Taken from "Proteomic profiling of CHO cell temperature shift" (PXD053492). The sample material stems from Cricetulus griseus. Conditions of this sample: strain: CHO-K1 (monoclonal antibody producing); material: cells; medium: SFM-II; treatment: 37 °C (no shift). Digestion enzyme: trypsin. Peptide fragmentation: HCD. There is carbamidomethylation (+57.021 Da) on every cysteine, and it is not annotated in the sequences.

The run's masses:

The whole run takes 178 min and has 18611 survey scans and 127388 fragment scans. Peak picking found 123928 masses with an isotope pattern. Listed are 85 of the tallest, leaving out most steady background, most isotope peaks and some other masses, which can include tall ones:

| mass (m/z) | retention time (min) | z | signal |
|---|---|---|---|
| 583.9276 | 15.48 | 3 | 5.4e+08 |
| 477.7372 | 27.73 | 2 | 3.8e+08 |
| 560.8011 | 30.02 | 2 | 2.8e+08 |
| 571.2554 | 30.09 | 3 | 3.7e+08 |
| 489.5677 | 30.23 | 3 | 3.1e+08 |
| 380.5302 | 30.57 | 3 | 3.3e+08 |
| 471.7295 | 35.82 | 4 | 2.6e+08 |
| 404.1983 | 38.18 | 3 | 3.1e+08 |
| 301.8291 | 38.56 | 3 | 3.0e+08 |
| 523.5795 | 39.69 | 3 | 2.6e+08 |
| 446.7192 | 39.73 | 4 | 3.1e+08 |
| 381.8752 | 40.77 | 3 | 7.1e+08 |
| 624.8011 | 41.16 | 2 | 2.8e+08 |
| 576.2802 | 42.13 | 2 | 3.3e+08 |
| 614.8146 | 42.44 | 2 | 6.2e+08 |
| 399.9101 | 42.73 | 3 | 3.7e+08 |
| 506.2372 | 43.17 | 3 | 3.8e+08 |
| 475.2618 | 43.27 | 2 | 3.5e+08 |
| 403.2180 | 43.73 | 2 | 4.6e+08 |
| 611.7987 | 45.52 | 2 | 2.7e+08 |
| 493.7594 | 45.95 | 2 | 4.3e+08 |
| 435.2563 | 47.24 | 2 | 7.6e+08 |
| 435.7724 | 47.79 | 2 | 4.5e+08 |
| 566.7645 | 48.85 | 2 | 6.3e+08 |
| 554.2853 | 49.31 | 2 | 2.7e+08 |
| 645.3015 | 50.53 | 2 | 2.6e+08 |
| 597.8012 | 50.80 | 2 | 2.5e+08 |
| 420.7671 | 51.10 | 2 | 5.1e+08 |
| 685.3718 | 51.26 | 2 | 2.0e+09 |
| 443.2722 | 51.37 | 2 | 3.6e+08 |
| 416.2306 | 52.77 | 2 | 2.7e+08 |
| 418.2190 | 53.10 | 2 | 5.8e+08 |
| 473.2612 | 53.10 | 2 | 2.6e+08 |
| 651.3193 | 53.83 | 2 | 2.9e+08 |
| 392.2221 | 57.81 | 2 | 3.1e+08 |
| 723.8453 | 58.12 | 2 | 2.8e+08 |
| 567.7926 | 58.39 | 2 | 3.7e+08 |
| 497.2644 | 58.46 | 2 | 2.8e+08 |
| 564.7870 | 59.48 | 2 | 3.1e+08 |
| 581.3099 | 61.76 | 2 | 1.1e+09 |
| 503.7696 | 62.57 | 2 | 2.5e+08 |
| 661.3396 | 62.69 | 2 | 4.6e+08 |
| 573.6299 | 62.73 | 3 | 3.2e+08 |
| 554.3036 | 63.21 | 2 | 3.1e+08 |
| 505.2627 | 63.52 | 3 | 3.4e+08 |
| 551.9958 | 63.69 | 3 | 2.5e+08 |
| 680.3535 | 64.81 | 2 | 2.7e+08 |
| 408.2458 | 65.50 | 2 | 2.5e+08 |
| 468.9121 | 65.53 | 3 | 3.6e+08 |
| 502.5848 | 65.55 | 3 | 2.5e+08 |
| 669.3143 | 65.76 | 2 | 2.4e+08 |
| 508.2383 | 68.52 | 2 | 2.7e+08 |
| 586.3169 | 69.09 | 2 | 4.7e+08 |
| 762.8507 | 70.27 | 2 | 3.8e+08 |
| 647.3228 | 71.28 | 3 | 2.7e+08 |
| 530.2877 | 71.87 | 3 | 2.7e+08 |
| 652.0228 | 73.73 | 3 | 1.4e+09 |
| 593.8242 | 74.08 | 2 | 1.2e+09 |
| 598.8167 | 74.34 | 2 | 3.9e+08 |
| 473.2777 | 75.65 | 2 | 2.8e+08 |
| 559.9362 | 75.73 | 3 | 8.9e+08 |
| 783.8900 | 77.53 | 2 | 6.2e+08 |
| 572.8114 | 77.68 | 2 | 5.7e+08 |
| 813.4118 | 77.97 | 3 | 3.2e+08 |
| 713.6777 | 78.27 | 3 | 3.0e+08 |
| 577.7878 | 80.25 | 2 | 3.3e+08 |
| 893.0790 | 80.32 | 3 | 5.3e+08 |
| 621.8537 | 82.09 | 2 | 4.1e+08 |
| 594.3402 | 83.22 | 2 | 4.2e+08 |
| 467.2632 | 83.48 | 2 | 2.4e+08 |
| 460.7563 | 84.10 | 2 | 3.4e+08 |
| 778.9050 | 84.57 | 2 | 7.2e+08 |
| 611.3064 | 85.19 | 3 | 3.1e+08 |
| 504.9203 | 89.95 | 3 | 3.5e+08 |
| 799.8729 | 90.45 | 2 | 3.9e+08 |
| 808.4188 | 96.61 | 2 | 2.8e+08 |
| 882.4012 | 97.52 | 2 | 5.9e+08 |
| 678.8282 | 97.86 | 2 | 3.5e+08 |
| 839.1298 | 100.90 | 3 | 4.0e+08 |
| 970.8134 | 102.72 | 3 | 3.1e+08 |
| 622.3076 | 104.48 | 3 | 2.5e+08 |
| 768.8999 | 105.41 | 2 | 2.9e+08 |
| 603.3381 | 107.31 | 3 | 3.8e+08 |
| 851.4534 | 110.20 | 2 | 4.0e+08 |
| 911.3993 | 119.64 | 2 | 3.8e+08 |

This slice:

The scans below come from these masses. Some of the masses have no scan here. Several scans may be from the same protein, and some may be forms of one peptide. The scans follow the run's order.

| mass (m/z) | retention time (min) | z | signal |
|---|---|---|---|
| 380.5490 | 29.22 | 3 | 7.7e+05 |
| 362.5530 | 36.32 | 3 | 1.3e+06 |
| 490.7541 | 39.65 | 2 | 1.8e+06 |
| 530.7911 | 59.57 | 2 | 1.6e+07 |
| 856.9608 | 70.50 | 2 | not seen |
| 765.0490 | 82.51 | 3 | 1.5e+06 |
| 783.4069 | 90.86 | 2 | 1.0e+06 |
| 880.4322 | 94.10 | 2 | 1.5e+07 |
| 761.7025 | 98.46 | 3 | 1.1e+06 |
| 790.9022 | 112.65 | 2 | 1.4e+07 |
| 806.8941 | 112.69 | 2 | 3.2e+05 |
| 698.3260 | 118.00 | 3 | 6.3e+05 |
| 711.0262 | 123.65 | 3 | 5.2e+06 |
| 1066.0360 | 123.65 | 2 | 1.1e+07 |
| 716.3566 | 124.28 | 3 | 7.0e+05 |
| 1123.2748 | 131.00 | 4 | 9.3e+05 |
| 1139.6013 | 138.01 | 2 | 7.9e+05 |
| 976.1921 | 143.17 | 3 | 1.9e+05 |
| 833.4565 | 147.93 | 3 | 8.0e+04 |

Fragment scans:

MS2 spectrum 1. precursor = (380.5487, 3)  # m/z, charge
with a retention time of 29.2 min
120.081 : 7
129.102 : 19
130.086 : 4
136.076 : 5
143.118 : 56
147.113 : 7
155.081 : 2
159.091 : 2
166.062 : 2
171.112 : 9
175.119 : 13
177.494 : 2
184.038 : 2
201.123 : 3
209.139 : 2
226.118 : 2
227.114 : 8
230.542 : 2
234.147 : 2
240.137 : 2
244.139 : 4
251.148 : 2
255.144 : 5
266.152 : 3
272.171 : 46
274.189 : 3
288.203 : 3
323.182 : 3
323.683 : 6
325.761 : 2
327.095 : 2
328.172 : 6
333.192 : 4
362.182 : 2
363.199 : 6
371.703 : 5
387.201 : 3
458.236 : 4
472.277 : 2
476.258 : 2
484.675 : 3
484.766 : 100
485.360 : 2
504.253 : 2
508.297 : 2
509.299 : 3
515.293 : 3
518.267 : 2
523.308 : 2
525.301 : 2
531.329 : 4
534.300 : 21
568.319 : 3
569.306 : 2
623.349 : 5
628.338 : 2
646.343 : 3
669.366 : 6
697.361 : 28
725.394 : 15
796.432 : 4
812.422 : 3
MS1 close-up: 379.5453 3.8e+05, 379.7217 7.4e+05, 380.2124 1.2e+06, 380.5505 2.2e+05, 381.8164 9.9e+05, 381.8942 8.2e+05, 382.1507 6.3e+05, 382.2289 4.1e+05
Putative peptide: no peptide assigned

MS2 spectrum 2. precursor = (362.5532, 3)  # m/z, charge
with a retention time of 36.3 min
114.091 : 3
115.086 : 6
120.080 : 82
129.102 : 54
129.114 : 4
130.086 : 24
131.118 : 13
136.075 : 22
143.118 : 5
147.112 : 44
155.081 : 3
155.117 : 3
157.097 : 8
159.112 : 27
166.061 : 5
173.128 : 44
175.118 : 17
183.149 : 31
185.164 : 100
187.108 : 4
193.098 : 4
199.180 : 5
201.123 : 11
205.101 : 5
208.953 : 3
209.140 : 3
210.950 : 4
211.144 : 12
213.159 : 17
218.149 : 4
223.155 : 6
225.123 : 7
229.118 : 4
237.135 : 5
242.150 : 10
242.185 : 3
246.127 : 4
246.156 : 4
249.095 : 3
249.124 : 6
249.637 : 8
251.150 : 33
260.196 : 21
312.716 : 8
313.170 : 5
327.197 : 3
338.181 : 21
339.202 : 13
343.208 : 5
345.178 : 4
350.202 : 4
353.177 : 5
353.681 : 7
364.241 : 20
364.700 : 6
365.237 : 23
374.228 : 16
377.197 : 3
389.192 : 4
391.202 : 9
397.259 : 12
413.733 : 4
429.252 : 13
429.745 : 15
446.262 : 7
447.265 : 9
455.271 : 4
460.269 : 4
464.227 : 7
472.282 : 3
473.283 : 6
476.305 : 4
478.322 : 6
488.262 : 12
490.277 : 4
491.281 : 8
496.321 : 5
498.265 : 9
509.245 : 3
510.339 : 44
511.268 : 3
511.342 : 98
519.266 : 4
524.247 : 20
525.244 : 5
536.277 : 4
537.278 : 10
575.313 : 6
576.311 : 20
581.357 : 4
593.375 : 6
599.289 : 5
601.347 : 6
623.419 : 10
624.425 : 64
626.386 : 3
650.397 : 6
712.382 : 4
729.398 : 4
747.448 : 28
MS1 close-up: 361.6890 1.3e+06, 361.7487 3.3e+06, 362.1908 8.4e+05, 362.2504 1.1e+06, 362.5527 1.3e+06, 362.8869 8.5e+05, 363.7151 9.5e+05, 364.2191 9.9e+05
Putative peptide: PLQPGPHVIK, secure
Protein: Filamin, beta (Flnb, G3HFM4)
Fragment ions: 129.102 [y(1)-H2O]; 130.086 [y(1)-NH3]; 147.112 [y(1)]; 183.149 [a(2)]; 211.144 [b(2)]; 242.185 [y(2)-H2O]; 260.196 [y(2)]; 339.202 [b(3)]; 374.228 [y(7)++]; 413.733 [b(8)++]; 429.745 [y(8)-NH3++]; 496.321 [y(4)]; 593.375 [y(5)]; 650.397 [y(6)]; 747.448 [y(7)]

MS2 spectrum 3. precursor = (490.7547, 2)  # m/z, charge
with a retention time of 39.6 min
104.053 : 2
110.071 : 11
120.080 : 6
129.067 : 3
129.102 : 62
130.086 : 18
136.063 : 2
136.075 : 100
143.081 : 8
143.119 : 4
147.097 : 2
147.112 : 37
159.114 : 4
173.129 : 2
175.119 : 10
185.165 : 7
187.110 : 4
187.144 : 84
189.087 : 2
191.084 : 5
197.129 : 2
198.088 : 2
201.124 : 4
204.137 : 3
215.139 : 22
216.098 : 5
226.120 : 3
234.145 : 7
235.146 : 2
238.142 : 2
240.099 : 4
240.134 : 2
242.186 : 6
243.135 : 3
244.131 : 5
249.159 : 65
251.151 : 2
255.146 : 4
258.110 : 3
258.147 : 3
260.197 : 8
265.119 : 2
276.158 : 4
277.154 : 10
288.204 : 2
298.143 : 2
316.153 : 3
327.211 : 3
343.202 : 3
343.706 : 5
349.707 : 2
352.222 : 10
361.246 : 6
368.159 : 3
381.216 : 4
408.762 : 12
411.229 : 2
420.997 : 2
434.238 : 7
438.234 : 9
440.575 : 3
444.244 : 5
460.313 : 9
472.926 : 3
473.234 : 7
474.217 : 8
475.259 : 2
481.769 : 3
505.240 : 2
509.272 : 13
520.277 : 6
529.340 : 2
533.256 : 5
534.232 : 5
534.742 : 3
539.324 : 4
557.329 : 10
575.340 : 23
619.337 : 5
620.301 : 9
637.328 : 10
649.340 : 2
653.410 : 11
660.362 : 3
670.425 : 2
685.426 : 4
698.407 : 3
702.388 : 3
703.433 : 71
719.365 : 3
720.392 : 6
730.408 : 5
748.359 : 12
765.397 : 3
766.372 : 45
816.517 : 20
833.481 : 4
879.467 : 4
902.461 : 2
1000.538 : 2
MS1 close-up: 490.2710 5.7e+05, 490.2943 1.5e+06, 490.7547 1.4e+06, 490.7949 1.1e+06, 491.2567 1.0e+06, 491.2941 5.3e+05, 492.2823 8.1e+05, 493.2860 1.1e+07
Putative peptide: TLEQAGFSK, secure
Protein: Methyltransferase-like protein 7A (Tmt1a, G3IFM4)
Fragment ions: 120.080 [immonium F]; 129.102 [y(1)-H2O]; 130.086 [y(1)-NH3]; 147.112 [y(1)]; 187.144 [a(2)]; 197.129 [b(2)-H2O]; 215.139 [b(2)]; 234.145 [y(2)]; 381.216 [y(3)]; 438.234 [y(4)]; 509.272 [y(5)]; 620.301 [y(6)-NH3]; 637.328 [y(6)]; 748.359 [y(7)-H2O]; 766.372 [y(7)]
Likely interfering peptide: YLKDVTLK, charge 2, m/z 490.29; its peaks: 260.197 [y(2)]; 277.154 [b(2)]; 361.246 [y(3)]; 460.313 [y(4)]; 520.277 [b(4)]; 575.340 [y(5)]; 703.433 [y(6)]; 720.392 [b(6)]; 816.517 [y(7)]; 833.481 [b(7)]

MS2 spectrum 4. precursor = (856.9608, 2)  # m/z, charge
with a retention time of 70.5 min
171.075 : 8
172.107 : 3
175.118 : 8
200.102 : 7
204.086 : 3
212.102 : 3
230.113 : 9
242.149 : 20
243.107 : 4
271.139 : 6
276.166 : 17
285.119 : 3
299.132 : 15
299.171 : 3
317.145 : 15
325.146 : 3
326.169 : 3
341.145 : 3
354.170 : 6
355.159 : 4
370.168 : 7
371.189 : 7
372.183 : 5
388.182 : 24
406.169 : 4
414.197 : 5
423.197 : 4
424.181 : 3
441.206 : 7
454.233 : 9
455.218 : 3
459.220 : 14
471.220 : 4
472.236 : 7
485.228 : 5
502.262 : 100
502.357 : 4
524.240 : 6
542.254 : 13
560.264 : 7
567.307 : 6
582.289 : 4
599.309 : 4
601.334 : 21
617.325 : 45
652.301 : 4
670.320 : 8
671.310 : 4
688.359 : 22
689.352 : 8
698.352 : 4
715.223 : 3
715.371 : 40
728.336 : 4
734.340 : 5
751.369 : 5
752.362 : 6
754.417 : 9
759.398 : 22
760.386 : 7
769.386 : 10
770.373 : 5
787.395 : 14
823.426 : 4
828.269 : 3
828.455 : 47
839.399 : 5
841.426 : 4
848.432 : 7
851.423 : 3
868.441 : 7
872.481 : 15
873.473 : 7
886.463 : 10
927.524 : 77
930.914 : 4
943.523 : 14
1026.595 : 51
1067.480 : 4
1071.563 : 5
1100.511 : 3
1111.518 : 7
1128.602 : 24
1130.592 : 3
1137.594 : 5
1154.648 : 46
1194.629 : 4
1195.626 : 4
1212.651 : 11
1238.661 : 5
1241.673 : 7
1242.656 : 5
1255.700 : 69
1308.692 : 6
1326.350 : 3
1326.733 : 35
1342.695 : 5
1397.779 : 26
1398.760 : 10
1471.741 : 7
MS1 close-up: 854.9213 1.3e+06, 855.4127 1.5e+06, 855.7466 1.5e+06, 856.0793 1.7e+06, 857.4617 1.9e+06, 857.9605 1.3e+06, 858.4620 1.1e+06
Putative peptide: LQETLGQALAAPGSSAAK, secure
Protein: Tyrosine-protein phosphatase non-receptor type 23 (Ptpn23, A0A8C2MAH0)
Fragment ions: 212.102 [internal-SAA-H2O]; 230.113 [internal-SAA]; 242.149 [b(2)]; 299.171 [internal-LGQ]; 317.145 [internal-SSAA]; 354.170 [b(3)-NH3]; 371.189 [b(3)]; 454.233 [b(4)-H2O]; 455.218 [b(4)-NH3]; 471.220 [internal-PGSSAA]; 472.236 [b(4)]; 502.262 [y(6)-H2O]; 567.307 [b(5)-H2O]; 599.309 [y(7)-H2O]; 617.325 [y(7)]; 688.359 [y(8)]; 759.398 [y(9)]; 823.426 [b(8)-H2O]; 841.426 [b(8)]; 872.481 [y(10)]; 943.523 [y(11)]; 1071.563 [y(12)]; 1128.602 [y(13)]; 1241.673 [y(14)]

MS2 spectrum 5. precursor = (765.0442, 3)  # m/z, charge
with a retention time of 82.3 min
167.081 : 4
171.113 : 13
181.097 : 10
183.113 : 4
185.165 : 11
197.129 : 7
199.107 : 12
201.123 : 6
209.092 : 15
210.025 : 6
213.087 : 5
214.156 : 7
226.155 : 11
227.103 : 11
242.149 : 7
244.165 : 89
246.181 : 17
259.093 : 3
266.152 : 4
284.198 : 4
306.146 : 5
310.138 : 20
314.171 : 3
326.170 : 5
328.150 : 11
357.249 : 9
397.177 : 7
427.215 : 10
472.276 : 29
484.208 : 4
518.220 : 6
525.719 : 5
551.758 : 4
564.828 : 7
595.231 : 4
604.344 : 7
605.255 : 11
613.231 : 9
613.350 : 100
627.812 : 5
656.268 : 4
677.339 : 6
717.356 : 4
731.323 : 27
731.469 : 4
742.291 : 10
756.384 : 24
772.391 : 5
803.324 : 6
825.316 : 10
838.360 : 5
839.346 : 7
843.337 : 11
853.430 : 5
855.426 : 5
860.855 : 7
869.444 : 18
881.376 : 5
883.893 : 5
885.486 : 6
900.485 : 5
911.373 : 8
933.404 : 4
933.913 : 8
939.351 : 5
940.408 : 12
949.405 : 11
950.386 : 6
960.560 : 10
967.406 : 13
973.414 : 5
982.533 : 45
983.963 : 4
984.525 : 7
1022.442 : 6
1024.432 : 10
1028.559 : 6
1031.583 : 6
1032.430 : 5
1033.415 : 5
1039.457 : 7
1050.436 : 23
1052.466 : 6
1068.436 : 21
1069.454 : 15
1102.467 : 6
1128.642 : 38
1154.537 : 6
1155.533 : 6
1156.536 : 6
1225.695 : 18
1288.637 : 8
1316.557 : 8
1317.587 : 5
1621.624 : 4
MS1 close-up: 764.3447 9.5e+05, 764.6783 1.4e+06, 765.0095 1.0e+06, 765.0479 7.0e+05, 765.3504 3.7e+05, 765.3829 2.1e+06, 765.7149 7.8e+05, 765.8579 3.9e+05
Putative peptide: QPPPDSSEETPPATQNFIIPK, probable
Protein: Serine/threonine-protein phosphatase 2A activator (Ptpa, A0A8C2N2J1)
Fragment ions: 209.092 [b(2)-NH3]; 226.155 [y(2)-H2O]; 244.165 [y(2)]; 266.152 [internal-PPA]; 306.146 [b(3)-NH3]; 310.138 [internal-PPD]; 328.150 [internal-ETP]; 357.249 [y(3)]; 518.220 [b(5)-NH3]; 564.828 [y(10)++]; 604.344 [y(11)-H2O++]; 605.255 [b(6)-NH3]; 613.350 [y(11)++]; 838.360 [b(8)]; 949.405 [b(9)-H2O]; 950.386 [b(9)-NH3]; 960.560 [y(8)]; 967.406 [b(9)]; 1031.583 [y(9)]; 1050.436 [b(10)-H2O]; 1068.436 [b(10)]; 1128.642 [y(10)]; 1225.695 [y(11)]; 1316.557 [b(13)-NH3]

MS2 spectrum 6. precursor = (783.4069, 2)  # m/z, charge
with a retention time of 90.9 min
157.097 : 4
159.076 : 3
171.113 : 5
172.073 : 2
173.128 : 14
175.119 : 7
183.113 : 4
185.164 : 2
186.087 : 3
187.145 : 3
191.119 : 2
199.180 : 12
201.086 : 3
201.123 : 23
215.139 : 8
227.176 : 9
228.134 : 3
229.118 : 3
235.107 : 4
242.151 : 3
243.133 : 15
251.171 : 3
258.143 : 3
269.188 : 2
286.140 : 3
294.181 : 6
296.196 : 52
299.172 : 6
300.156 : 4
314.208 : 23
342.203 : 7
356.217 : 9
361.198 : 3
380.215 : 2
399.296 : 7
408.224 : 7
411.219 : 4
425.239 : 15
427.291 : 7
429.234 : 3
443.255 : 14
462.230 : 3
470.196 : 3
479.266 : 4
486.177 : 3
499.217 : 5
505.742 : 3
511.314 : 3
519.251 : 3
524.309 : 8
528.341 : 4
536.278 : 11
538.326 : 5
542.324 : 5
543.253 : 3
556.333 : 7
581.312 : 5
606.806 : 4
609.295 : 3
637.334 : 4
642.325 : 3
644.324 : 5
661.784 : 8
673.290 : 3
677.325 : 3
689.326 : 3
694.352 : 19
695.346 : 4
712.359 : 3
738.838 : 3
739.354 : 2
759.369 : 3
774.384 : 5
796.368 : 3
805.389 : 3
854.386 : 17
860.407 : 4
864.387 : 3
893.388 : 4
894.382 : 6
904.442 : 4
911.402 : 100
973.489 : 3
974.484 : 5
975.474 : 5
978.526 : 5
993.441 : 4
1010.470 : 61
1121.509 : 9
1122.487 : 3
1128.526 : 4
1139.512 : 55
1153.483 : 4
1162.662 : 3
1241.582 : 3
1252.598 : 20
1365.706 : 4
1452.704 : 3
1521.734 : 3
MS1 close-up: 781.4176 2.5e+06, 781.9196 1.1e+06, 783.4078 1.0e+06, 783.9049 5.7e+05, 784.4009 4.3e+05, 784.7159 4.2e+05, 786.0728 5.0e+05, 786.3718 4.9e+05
Putative peptide: LSLLEVGCGTGANFK, probable
Protein: Methyltransferase-like protein 7A (Tmt1a, G3IFM4)
Fragment ions: 157.097 [internal-VG]; 159.076 [internal-GT]; 173.128 [a(2)]; 183.113 [b(2)-H2O]; 186.087 [internal-AN]; 199.180 [internal-LL-CO]; 201.123 [b(2)]; 215.139 [internal-LE-CO]; 227.176 [internal-LL]; 229.118 [internal-EV]; 243.133 [internal-LE]; 286.140 [internal-EVG]; 294.181 [y(2)]; 296.196 [b(3)-H2O]; 314.208 [b(3)]; 342.203 [internal-LEV]; 356.217 [internal-LLE]; 399.296 [a(4)]; 408.224 [y(3)]; 427.291 [b(4)]; 462.230 [y(4)-NH3]; 479.266 [y(4)]; 505.742 [y(10)++]; 519.251 [y(5)-NH3]; 528.341 [a(5)]; 536.278 [y(5)]; 538.326 [b(5)-H2O]; 556.333 [b(5)]; 637.334 [y(6)]; 677.325 [y(7)-NH3]; 694.352 [y(7)]; 854.386 [y(8)]; 893.388 [y(9)-H2O]; 894.382 [y(9)-NH3]; 911.402 [y(9)]; 993.441 [y(10)-NH3]; 1010.470 [y(10)]; 1121.509 [y(11)-H2O]; 1122.487 [y(11)-NH3]; 1139.512 [y(11)]; 1252.598 [y(12)]; 1452.704 [y(14)]

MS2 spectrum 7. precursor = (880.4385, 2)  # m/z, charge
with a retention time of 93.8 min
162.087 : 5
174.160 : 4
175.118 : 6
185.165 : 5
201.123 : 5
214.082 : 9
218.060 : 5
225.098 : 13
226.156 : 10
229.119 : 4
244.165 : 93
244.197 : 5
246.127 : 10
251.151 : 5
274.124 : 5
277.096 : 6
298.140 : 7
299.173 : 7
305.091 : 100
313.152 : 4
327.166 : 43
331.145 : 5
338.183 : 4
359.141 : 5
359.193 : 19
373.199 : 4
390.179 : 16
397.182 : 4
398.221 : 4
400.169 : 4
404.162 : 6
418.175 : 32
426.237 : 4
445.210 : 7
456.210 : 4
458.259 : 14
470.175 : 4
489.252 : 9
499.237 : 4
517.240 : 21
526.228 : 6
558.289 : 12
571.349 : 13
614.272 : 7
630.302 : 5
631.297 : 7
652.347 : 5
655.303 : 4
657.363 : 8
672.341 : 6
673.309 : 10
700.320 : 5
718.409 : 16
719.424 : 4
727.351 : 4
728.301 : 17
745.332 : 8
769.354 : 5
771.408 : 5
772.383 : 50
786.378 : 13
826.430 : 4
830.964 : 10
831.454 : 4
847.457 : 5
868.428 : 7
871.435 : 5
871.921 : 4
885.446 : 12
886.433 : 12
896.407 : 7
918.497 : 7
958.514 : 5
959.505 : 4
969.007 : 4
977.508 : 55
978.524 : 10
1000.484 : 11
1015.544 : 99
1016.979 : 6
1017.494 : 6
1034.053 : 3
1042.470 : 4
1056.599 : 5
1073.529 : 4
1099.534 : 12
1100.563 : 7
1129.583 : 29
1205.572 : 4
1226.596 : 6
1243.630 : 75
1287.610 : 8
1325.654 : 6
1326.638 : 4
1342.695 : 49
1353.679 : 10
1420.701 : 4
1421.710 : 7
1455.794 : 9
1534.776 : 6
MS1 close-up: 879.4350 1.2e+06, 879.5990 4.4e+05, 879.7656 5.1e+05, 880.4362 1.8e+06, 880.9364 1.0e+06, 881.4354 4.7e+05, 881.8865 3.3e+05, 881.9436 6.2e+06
Putative peptide: SGCIVNNPAEFIVDPK, secure
Protein: Filamin, beta (Flnb, G3HFM4)
Fragment ions: 218.060 [internal-GC]; 226.156 [y(2)-H2O]; 244.165 [y(2)]; 246.127 [internal-CI-CO]; 274.124 [internal-CI]; 277.096 [a(3)]; 298.140 [internal-PAE]; 305.091 [b(3)]; 331.145 [internal-GCI]; 359.193 [y(3)]; 390.179 [a(4)]; 397.182 [internal-NNPA]; 400.169 [b(4)-H2O]; 418.175 [b(4)]; 445.210 [internal-PAEF]; 458.259 [y(4)]; 489.252 [a(5)]; 499.237 [b(5)-H2O]; 517.240 [b(5)]; 558.289 [internal-PAEFI]; 571.349 [y(5)]; 614.272 [b(6)-NH3]; 631.297 [b(6)]; 657.363 [internal-PAEFIV]; 718.409 [y(6)]; 728.301 [b(7)-NH3]; 745.332 [b(7)]; 847.457 [y(7)]; 871.435 [prec-H2O++]; 871.921 [prec-NH3++]; 896.407 [b(9)-NH3]; 918.497 [y(8)]; 1015.544 [y(9)]; 1042.470 [b(10)]; 1129.583 [y(10)]; 1226.596 [y(11)-NH3]; 1243.630 [y(11)]; 1325.654 [y(12)-NH3]; 1342.695 [y(12)]; 1455.794 [y(13)]

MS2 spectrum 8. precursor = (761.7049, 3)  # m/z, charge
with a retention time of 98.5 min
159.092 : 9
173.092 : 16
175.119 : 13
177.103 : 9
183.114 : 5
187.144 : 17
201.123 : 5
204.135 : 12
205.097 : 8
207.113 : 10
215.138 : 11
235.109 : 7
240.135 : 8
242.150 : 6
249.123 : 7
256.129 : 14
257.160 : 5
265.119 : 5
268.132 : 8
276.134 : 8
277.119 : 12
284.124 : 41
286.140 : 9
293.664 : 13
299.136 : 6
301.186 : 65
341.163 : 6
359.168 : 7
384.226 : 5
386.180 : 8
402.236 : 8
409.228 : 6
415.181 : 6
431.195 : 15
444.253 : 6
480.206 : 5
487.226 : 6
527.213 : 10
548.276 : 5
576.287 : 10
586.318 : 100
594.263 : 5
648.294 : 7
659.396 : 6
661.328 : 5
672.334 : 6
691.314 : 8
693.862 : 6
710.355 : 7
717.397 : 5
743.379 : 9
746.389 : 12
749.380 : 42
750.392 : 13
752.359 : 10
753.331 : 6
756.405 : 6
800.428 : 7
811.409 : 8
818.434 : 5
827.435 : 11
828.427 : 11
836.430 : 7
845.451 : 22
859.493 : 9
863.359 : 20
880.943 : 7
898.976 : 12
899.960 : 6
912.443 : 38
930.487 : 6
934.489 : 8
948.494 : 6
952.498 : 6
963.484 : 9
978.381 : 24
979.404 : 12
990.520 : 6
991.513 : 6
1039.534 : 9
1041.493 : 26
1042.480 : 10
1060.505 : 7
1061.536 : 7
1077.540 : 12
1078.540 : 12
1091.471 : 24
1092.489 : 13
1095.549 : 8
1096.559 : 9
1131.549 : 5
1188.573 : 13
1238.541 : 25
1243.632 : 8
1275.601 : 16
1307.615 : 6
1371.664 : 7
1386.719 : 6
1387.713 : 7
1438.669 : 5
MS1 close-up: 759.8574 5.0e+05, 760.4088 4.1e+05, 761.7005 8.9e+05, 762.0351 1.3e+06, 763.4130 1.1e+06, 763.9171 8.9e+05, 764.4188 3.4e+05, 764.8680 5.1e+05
Putative peptide: QKGFLDGVYSFEYYPSTPGK, secure
Protein: Filamin, beta (Flnb, G3HFM4)
Fragment ions: 177.103 [internal-GF-CO]; 204.135 [y(2)]; 205.097 [internal-GF]; 207.113 [internal-SF-CO]; 235.109 [internal-SF]; 240.135 [b(2)-NH3]; 249.123 [internal-FE-CO]; 256.129 [internal-TPG]; 257.160 [b(2)]; 277.119 [internal-FE]; 286.140 [internal-LDG]; 293.664 [y(6)++]; 301.186 [y(3)]; 384.226 [y(4)-H2O]; 402.236 [y(4)]; 527.213 [internal-YSFE]; 548.276 [b(10)++]; 586.318 [y(6)]; 672.334 [b(6)-NH3]; 746.389 [b(7)]; 749.380 [y(7)]; 827.435 [b(8)-H2O]; 828.427 [b(8)-NH3]; 845.451 [b(8)]; 912.443 [y(8)]; 990.520 [b(9)-H2O]; 1041.493 [y(9)]; 1060.505 [b(19)-NH3++]; 1077.540 [b(10)-H2O]; 1078.540 [b(10)-NH3]; 1095.549 [b(10)]; 1096.559 [b(10) isotope]; 1188.573 [y(10)]; 1275.601 [y(11)]; 1371.664 [b(12)]; 1438.669 [y(12)]

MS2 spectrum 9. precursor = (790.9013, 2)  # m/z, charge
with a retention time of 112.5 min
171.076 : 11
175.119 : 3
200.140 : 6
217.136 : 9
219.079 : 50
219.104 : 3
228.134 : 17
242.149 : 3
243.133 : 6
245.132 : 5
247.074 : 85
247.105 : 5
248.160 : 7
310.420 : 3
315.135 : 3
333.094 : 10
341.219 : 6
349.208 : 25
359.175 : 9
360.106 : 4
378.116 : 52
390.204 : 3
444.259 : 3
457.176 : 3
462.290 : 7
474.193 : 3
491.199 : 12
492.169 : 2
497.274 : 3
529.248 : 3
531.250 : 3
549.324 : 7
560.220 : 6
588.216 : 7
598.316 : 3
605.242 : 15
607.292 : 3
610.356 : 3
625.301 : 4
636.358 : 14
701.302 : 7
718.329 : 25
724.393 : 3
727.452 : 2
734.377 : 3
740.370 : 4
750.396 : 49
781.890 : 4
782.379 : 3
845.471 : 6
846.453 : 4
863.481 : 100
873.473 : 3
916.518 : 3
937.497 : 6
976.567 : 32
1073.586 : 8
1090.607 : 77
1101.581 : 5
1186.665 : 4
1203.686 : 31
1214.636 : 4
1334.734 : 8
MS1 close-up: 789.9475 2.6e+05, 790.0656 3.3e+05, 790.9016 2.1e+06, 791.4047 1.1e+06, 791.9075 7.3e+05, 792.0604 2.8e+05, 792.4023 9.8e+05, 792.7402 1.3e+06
Putative peptide: DMMLNIINSSITTK, secure
Protein: T-complex protein 1 subunit gamma (Cct3, G3HG83)
Fragment ions: 200.140 [internal-LN-CO]; 217.136 [internal-ML-CO]; 219.079 [a(2)]; 228.134 [internal-LN]; 245.132 [internal-ML]; 247.074 [b(2)]; 248.160 [y(2)]; 341.219 [internal-LNI]; 349.208 [y(3)]; 359.175 [internal-MLN]; 360.106 [b(3)-H2O]; 378.116 [b(3)]; 462.290 [y(4)]; 491.199 [b(4)]; 549.324 [y(5)]; 588.216 [b(5)-NH3]; 605.242 [b(5)]; 636.358 [y(6)]; 701.302 [b(6)-NH3]; 718.329 [b(6)]; 750.396 [y(7)]; 845.471 [y(8)-H2O]; 846.453 [y(8)-NH3]; 863.481 [y(8)]; 976.567 [y(9)]; 1073.586 [y(10)-NH3]; 1090.607 [y(10)]; 1186.665 [y(11)-NH3]; 1203.686 [y(11)]; 1334.734 [y(12)]

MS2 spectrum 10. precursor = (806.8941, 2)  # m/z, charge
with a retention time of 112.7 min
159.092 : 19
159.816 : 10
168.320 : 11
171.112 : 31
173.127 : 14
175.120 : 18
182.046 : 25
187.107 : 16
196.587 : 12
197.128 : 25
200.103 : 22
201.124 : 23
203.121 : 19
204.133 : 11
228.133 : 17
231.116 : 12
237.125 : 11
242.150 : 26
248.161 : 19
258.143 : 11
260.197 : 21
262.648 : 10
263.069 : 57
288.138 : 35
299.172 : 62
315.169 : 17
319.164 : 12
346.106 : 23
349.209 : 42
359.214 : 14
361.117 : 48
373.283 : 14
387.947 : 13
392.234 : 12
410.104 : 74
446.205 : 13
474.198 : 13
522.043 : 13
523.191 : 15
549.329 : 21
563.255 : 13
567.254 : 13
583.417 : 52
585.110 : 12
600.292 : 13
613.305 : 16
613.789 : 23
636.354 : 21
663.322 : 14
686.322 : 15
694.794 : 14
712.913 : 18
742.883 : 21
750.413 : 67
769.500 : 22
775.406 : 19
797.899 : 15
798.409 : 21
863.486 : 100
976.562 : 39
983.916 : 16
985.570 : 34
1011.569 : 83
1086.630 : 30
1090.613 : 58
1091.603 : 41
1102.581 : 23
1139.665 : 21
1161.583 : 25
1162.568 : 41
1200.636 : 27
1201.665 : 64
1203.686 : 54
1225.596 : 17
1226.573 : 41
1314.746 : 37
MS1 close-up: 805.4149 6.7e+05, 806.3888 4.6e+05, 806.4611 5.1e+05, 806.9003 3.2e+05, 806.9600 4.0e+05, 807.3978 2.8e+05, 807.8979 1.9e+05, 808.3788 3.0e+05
Against scan 9, this peptide measures about 31.99 Da heavier. Shared peaks include that scan's y(3), y(5), y(6), y(7), y(8), y(9), y(10) and y(11). Moved by the same mass: that scan's b(3) to 410.104, b(4) to 523.191.
Putative peptide: DM[Oxidation]M[Oxidation]LNIINSSITTK, secure
Protein: T-complex protein 1 subunit gamma (Cct3, G3HG83)
Fragment ions: 248.161 [y(2)]; 263.069 [b(2)]; 315.169 [internal-INS]; 346.106 [b(3)-CH4SO]; 349.209 [y(3)]; 410.104 [b(3)]; 523.191 [b(4)]; 549.329 [y(5)]; 636.354 [y(6)]; 686.322 [b(6)-CH4SO]; 750.413 [y(7)]; 797.899 [prec-H2O++]; 863.486 [y(8)]; 976.562 [y(9)]; 1090.613 [y(10)]; 1203.686 [y(11)]
Likely interfering peptide: VAQLDTSQWPLLLK, charge 2, m/z 806.46; its peaks: 171.112 [b(2)]; 260.197 [y(2)]; 299.172 [b(3)]; 373.283 [y(3)]; 583.417 [y(5)]; 769.500 [y(6)]

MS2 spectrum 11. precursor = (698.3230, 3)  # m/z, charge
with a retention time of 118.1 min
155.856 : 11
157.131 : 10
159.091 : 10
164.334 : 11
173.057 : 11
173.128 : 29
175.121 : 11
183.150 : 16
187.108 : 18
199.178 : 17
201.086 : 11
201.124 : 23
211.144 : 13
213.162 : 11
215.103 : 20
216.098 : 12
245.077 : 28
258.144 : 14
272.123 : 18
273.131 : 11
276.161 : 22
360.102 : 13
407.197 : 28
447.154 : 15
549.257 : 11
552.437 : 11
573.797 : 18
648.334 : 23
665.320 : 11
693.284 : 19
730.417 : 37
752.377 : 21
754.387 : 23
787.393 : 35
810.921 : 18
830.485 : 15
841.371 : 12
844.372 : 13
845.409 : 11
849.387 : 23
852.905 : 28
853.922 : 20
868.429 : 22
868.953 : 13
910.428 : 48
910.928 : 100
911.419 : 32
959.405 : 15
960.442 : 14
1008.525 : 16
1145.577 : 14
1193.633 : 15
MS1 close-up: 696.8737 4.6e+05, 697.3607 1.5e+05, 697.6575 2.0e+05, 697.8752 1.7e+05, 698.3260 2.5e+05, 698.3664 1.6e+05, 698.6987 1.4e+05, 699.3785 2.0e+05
Putative peptide: GDVDMAEVEHFMPILMEK selected as M+2, probable
Protein: AP-1 complex subunit mu-1-like protein (H671_1g1642, A0A061IMF9)
Fragment ions: 173.057 [b(2)]; 258.144 [y(2)-H2O]; 272.123 [b(3)]; 407.197 [y(3)]; 447.154 [internal-DMAE]; 730.417 [y(6)]; 787.393 [y(13)++]; 852.905 [y(14)++]; 910.428 [y(15)++]; 910.928 [y(15)++ isotope]; 1008.525 [y(8)]; 1145.577 [y(9)]

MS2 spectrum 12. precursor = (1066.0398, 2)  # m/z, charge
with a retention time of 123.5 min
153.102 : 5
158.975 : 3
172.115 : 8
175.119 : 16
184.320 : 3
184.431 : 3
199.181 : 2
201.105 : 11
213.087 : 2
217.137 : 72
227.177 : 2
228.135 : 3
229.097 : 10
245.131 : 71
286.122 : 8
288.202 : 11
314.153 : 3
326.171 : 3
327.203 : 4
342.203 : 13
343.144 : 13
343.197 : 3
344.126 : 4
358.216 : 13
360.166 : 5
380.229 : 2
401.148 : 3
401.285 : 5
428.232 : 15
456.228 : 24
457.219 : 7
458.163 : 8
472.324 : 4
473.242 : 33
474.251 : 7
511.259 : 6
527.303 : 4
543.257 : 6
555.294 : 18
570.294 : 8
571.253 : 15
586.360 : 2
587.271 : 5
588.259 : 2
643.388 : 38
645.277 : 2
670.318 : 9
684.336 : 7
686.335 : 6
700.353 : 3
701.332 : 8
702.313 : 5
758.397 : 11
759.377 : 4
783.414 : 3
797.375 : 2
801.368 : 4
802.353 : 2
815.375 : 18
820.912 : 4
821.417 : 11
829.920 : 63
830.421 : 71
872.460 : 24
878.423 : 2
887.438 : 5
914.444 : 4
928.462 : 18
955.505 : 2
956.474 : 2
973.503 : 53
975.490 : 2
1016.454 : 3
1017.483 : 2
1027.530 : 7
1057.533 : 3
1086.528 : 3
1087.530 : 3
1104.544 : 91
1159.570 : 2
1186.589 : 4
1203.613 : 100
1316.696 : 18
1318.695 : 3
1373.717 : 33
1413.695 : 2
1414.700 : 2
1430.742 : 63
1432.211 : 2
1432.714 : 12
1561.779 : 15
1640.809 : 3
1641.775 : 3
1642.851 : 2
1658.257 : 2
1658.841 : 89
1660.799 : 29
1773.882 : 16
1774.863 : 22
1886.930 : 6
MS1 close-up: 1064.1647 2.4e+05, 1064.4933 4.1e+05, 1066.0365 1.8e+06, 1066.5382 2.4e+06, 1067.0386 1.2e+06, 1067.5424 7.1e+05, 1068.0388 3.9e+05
Putative peptide: MLLDPMGGIVMTNDGNAILR, secure
Protein: T-complex protein 1 subunit gamma (Cct3, G3HG83)
Fragment ions: 175.119 [y(1)]; 199.181 [internal-LL-CO]; 213.087 [internal-DP]; 217.137 [a(2)]; 227.177 [internal-LL]; 228.135 [internal-GGI]; 245.131 [b(2)]; 286.122 [internal-PMG]; 288.202 [y(2)]; 326.171 [internal-LDP]; 327.203 [internal-GGIV]; 342.203 [internal-LLD]; 343.144 [internal-PMGG]; 344.126 [internal-DPM]; 358.216 [b(3)]; 401.148 [internal-DPMG]; 401.285 [y(3)]; 456.228 [internal-PMGGI]; 472.324 [y(4)]; 473.242 [b(4)]; 555.294 [internal-PMGGIV]; 570.294 [b(5)]; 586.360 [y(5)]; 643.388 [y(6)]; 701.332 [b(6)]; 815.375 [b(8)]; 820.912 [y(16)-H2O++]; 829.920 [y(16)++]; 830.421 [y(16)++ isotope]; 872.460 [y(8)]; 878.423 [y(17)-H2O++]; 887.438 [y(17)++]; 928.462 [b(9)]; 956.474 [y(9)-NH3]; 973.503 [y(9)]; 1027.530 [b(10)]; 1057.533 [prec-NH3++]; 1086.528 [y(10)-H2O]; 1087.530 [y(10)-H2O isotope]; 1104.544 [y(10)]; 1186.589 [y(11)-NH3]; 1203.613 [y(11)]; 1316.696 [y(12)]; 1373.717 [y(13)]; 1430.742 [y(14)]; 1561.779 [y(15)]; 1640.809 [y(16)-H2O]; 1658.841 [y(16)]; 1886.930 [y(18)]

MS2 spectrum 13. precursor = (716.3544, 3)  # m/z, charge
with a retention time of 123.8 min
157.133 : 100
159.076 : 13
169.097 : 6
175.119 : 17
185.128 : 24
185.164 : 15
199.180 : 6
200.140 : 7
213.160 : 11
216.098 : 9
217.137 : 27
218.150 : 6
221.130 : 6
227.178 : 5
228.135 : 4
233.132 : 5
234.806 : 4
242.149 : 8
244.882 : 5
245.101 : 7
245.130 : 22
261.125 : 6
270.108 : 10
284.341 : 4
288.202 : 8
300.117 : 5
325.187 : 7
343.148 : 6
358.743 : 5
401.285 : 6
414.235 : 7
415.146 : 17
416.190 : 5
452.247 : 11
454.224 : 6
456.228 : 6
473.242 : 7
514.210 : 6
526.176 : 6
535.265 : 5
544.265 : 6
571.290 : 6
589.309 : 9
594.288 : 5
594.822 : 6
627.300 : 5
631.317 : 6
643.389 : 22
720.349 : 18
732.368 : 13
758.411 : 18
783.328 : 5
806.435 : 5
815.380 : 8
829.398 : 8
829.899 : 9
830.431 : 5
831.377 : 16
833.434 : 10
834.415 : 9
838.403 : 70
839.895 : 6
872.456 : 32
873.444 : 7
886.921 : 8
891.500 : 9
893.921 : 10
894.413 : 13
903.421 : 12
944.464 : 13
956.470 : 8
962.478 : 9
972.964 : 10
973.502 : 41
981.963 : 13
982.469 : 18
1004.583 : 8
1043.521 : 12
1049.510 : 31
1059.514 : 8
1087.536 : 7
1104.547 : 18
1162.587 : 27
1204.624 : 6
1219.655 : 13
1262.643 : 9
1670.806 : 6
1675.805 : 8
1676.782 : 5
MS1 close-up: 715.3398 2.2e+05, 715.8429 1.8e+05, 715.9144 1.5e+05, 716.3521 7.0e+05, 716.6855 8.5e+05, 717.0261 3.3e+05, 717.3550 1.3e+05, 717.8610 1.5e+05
Compared with scan 12, the neutral mass is about 15.98 Da heavier. The peaks in common include scan 12's b(4), y(1), y(2), y(3), y(6), y(8), y(9) and y(10). Moved by the same mass: that scan's b(10) to 1043.521.
Putative peptide: MLLDPM[Oxidation]GGIVMTNDGNAILR, favoured
Protein: T-complex protein 1 subunit gamma (Cct3, G3HG83), if the peptide is right
Fragment ions: 175.119 [y(1)]; 217.137 [a(2)]; 228.135 [internal-GGI]; 245.130 [b(2)]; 288.202 [y(2)]; 401.285 [y(3)]; 473.242 [b(4)]; 544.265 [y(10)-NH3++]; 571.290 [internal-PM[Oxidation]GGIV]; 643.389 [y(6)]; 758.411 [y(7)]; 829.398 [y(16)-NH3++]; 829.899 [y(16)-NH3++ isotope]; 831.377 [b(8)]; 872.456 [y(8)]; 886.921 [y(17)-NH3++]; 944.464 [b(9)]; 956.470 [y(9)-NH3]; 973.502 [y(9)]; 1043.521 [b(10)]; 1087.536 [y(10)-NH3]; 1104.547 [y(10)]

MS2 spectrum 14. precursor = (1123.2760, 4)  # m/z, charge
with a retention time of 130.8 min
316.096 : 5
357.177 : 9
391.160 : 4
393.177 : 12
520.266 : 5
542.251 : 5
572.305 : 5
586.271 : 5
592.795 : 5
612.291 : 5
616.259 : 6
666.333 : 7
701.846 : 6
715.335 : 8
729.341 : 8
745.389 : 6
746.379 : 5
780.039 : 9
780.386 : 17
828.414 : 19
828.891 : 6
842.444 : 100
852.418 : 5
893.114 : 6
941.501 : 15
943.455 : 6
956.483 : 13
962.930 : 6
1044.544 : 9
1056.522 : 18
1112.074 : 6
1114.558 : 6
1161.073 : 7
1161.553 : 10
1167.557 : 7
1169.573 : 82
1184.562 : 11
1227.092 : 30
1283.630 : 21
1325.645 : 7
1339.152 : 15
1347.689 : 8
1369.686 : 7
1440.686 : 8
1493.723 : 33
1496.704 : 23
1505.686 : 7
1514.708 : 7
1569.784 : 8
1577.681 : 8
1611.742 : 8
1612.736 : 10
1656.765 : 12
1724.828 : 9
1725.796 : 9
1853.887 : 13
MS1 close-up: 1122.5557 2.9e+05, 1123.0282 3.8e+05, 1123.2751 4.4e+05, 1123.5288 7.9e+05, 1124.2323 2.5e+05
Putative peptide: IEDKNEVLDQFMDSMQLDPETVDNLEAYNHIPPQLMEK selected as M+1, favoured / IEDKNEVLDQFMDSMQ[Deamidated]LDPETVDNLEAYNHIPPQLMEK, outside chance
Deamidation and a 13C precursor both add about 1 Da.
Protein: Tyrosine-protein phosphatase non-receptor type 23 (Ptpn23, A0A8C2MAH0)
Fragment ions (first sequence): 357.177 [internal-LDQ]; 391.160 [internal-DQF]; 592.795 [b(10)++]; 666.333 [b(11)++]; 729.341 [b(6)]; 745.389 [y(6)]; 780.039 [y(20)+++]; 828.414 [b(7)]; 842.444 [y(7)]; 941.501 [b(8)]; 956.483 [y(16)++]; 1056.522 [b(9)]; 1161.073 [y(20)-NH3++]; 1167.557 [b(10)-NH3]; 1169.573 [y(20)++]; 1184.562 [b(10)]; 1227.092 [y(21)++]; 1283.630 [y(22)++]; 1339.152 [y(23)-NH3++]; 1369.686 [y(11)]; 1505.686 [y(26)-NH3++]; 1569.784 [y(13)]

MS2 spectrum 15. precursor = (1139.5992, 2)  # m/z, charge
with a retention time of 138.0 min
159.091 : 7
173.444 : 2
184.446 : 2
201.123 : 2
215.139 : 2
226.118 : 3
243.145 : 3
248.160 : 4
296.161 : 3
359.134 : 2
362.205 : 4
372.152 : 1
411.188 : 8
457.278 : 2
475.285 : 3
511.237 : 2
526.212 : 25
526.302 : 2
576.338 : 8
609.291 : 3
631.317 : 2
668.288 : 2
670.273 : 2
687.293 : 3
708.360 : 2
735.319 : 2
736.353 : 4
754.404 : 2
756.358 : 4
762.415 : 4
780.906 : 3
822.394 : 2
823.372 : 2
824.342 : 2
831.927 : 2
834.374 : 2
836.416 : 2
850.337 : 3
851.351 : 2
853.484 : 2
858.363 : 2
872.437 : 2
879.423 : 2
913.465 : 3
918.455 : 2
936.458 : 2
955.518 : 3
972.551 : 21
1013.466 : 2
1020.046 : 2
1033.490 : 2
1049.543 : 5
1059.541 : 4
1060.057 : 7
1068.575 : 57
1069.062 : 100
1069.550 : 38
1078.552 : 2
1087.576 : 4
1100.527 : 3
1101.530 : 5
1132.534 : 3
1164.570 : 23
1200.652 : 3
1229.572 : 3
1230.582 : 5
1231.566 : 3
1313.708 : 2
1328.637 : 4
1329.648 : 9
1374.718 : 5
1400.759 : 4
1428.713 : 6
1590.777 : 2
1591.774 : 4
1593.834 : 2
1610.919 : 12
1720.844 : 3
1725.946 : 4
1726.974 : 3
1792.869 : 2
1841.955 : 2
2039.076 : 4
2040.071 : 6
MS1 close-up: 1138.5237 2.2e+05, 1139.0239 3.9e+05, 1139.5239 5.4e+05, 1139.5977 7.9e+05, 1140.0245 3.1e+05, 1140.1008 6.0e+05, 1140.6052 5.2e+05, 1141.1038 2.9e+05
Putative peptide: AAPPTDDPLSLLDPLWTLNKT, secure
Protein: Tyrosine-protein phosphatase non-receptor type 23 (Ptpn23, A0A8C2MAH0)
Fragment ions: 159.091 [immonium W]; 248.160 [y(2)]; 296.161 [internal-PPT]; 362.205 [y(3)]; 411.188 [internal-PPTD]; 457.278 [y(4)-H2O]; 475.285 [y(4)]; 526.212 [internal-PPTDD]; 576.338 [y(5)]; 668.288 [b(7)]; 762.415 [y(6)]; 955.518 [y(8)-NH3]; 972.551 [y(8)]; 1020.046 [y(18)++]; 1060.057 [y(19)-NH3++]; 1068.575 [y(19)++]; 1069.550 [y(9)-H2O]; 1078.552 [b(11)]; 1087.576 [y(9)]; 1200.652 [y(10)]; 1400.759 [y(12)]; 1610.919 [y(14)]; 1725.946 [y(15)]; 2039.076 [y(18)]; 2040.071 [y(18) isotope]

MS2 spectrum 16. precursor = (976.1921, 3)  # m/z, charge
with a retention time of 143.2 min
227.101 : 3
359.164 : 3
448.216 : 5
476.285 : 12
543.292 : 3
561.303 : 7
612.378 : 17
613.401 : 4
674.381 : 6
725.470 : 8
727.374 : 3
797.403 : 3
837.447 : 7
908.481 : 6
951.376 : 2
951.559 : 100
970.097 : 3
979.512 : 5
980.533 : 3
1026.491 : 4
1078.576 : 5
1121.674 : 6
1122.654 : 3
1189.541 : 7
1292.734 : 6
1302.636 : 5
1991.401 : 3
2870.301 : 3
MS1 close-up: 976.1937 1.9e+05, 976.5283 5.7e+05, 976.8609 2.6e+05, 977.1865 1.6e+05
Putative peptide: TGAFALLYAAVQEVEAGNGIPELPQLVR, probable
Protein: Tyrosine-protein phosphatase non-receptor type 23 (Ptpn23, A0A8C2MAH0)
Fragment ions: 227.101 [internal-PE]; 359.164 [b(4)-H2O]; 448.216 [b(5)]; 476.285 [y(8)++]; 543.292 [b(6)-H2O]; 561.303 [b(6)]; 612.378 [y(5)]; 674.381 [b(7)]; 725.470 [y(6)]; 837.447 [b(8)]; 908.481 [b(9)]; 951.559 [y(8)]; 979.512 [b(10)]; 1078.576 [b(11)]; 1121.674 [y(10)]; 1292.734 [y(12)]

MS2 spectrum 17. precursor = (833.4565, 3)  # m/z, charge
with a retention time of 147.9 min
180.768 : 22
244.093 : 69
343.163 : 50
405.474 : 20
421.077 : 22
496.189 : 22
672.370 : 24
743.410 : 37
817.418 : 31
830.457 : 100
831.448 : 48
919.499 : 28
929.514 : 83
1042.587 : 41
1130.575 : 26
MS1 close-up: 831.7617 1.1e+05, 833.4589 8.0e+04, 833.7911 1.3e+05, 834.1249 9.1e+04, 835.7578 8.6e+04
Putative peptide: NEVFLDVIEAVNLLVSANGNVLR, probable
Protein: AP-1 complex subunit mu-1-like protein (H671_1g1642, A0A061IMF9)
Fragment ions: 244.093 [b(2)]; 343.163 [b(3)]; 672.370 [y(6)]; 743.410 [y(7)]; 817.418 [b(7)]; 830.457 [y(8)]; 929.514 [y(9)]; 1042.587 [y(10)]; 1130.575 [b(10)]

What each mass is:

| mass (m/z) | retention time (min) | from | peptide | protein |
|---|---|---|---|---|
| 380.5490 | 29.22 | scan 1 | no label | - |
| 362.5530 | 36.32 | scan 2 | PLQPGPHVIK | Flnb |
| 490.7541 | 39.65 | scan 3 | TLEQAGFSK | Tmt1a |
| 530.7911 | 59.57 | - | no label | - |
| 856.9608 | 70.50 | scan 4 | LQETLGQALAAPGSSAAK | Ptpn23 |
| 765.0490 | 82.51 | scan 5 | QPPPDSSEETPPATQNFIIPK | Ptpa |
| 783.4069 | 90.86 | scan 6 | LSLLEVGCGTGANFK | Tmt1a |
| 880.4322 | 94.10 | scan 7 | SGCIVNNPAEFIVDPK | Flnb |
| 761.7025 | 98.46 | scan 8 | QKGFLDGVYSFEYYPSTPGK | Flnb |
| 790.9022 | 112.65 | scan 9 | DMMLNIINSSITTK | Cct3 |
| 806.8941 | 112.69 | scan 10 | DM[Oxidation]M[Oxidation]LNIINSSITTK | Cct3 |
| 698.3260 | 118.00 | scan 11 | GDVDMAEVEHFMPILMEK selected as M+2 | AP-1 complex subunit mu-1-like protein (A0A061IMF9) |
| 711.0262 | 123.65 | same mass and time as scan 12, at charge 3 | MLLDPMGGIVMTNDGNAILR | Cct3 |
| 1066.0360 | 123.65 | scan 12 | MLLDPMGGIVMTNDGNAILR | Cct3 |
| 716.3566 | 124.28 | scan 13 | MLLDPM[Oxidation]GGIVMTNDGNAILR (uncertain) | Cct3, if the peptide is right |
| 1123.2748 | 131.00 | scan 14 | IEDKNEVLDQFMDSMQLDPETVDNLEAYNHIPPQLMEK selected as M+1 (uncertain) | Ptpn23 |
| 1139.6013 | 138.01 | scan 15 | AAPPTDDPLSLLDPLWTLNKT | Ptpn23 |
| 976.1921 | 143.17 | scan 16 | TGAFALLYAAVQEVEAGNGIPELPQLVR | Ptpn23 |
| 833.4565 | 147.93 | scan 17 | NEVFLDVIEAVNLLVSANGNVLR | AP-1 complex subunit mu-1-like protein (A0A061IMF9) |

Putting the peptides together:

- Scans 2, 7 and 8: 3 peptides of Filamin, beta (Flnb, G3HFM4). These scans cover residues 420-429, 503-522 and 658-673 of its 2602 residues.
- Scans 3 and 6: 2 peptides of Methyltransferase-like protein 7A (Tmt1a, G3IFM4). These scans cover residues 72-86 and 211-219 of its 244 residues.
- Scans 4, 14, 15 and 16: 4 peptides of Tyrosine-protein phosphatase non-receptor type 23 (Ptpn23, A0A8C2MAH0). These scans cover residues 457-494, 543-560, 1471-1498 and 1689-1709 of its 1709 residues.
- Scans 9, 10 and 12: 2 peptides of T-complex protein 1 subunit gamma (Cct3, G3HG83). These scans cover residues 49-68 and 150-163 of its 545 residues. Scan 13 may belong here too.
- Scans 11 and 17: 2 peptides of AP-1 complex subunit mu-1-like protein (H671_1g1642, A0A061IMF9). These scans cover residues 23-40 and 169-191 of its 499 residues.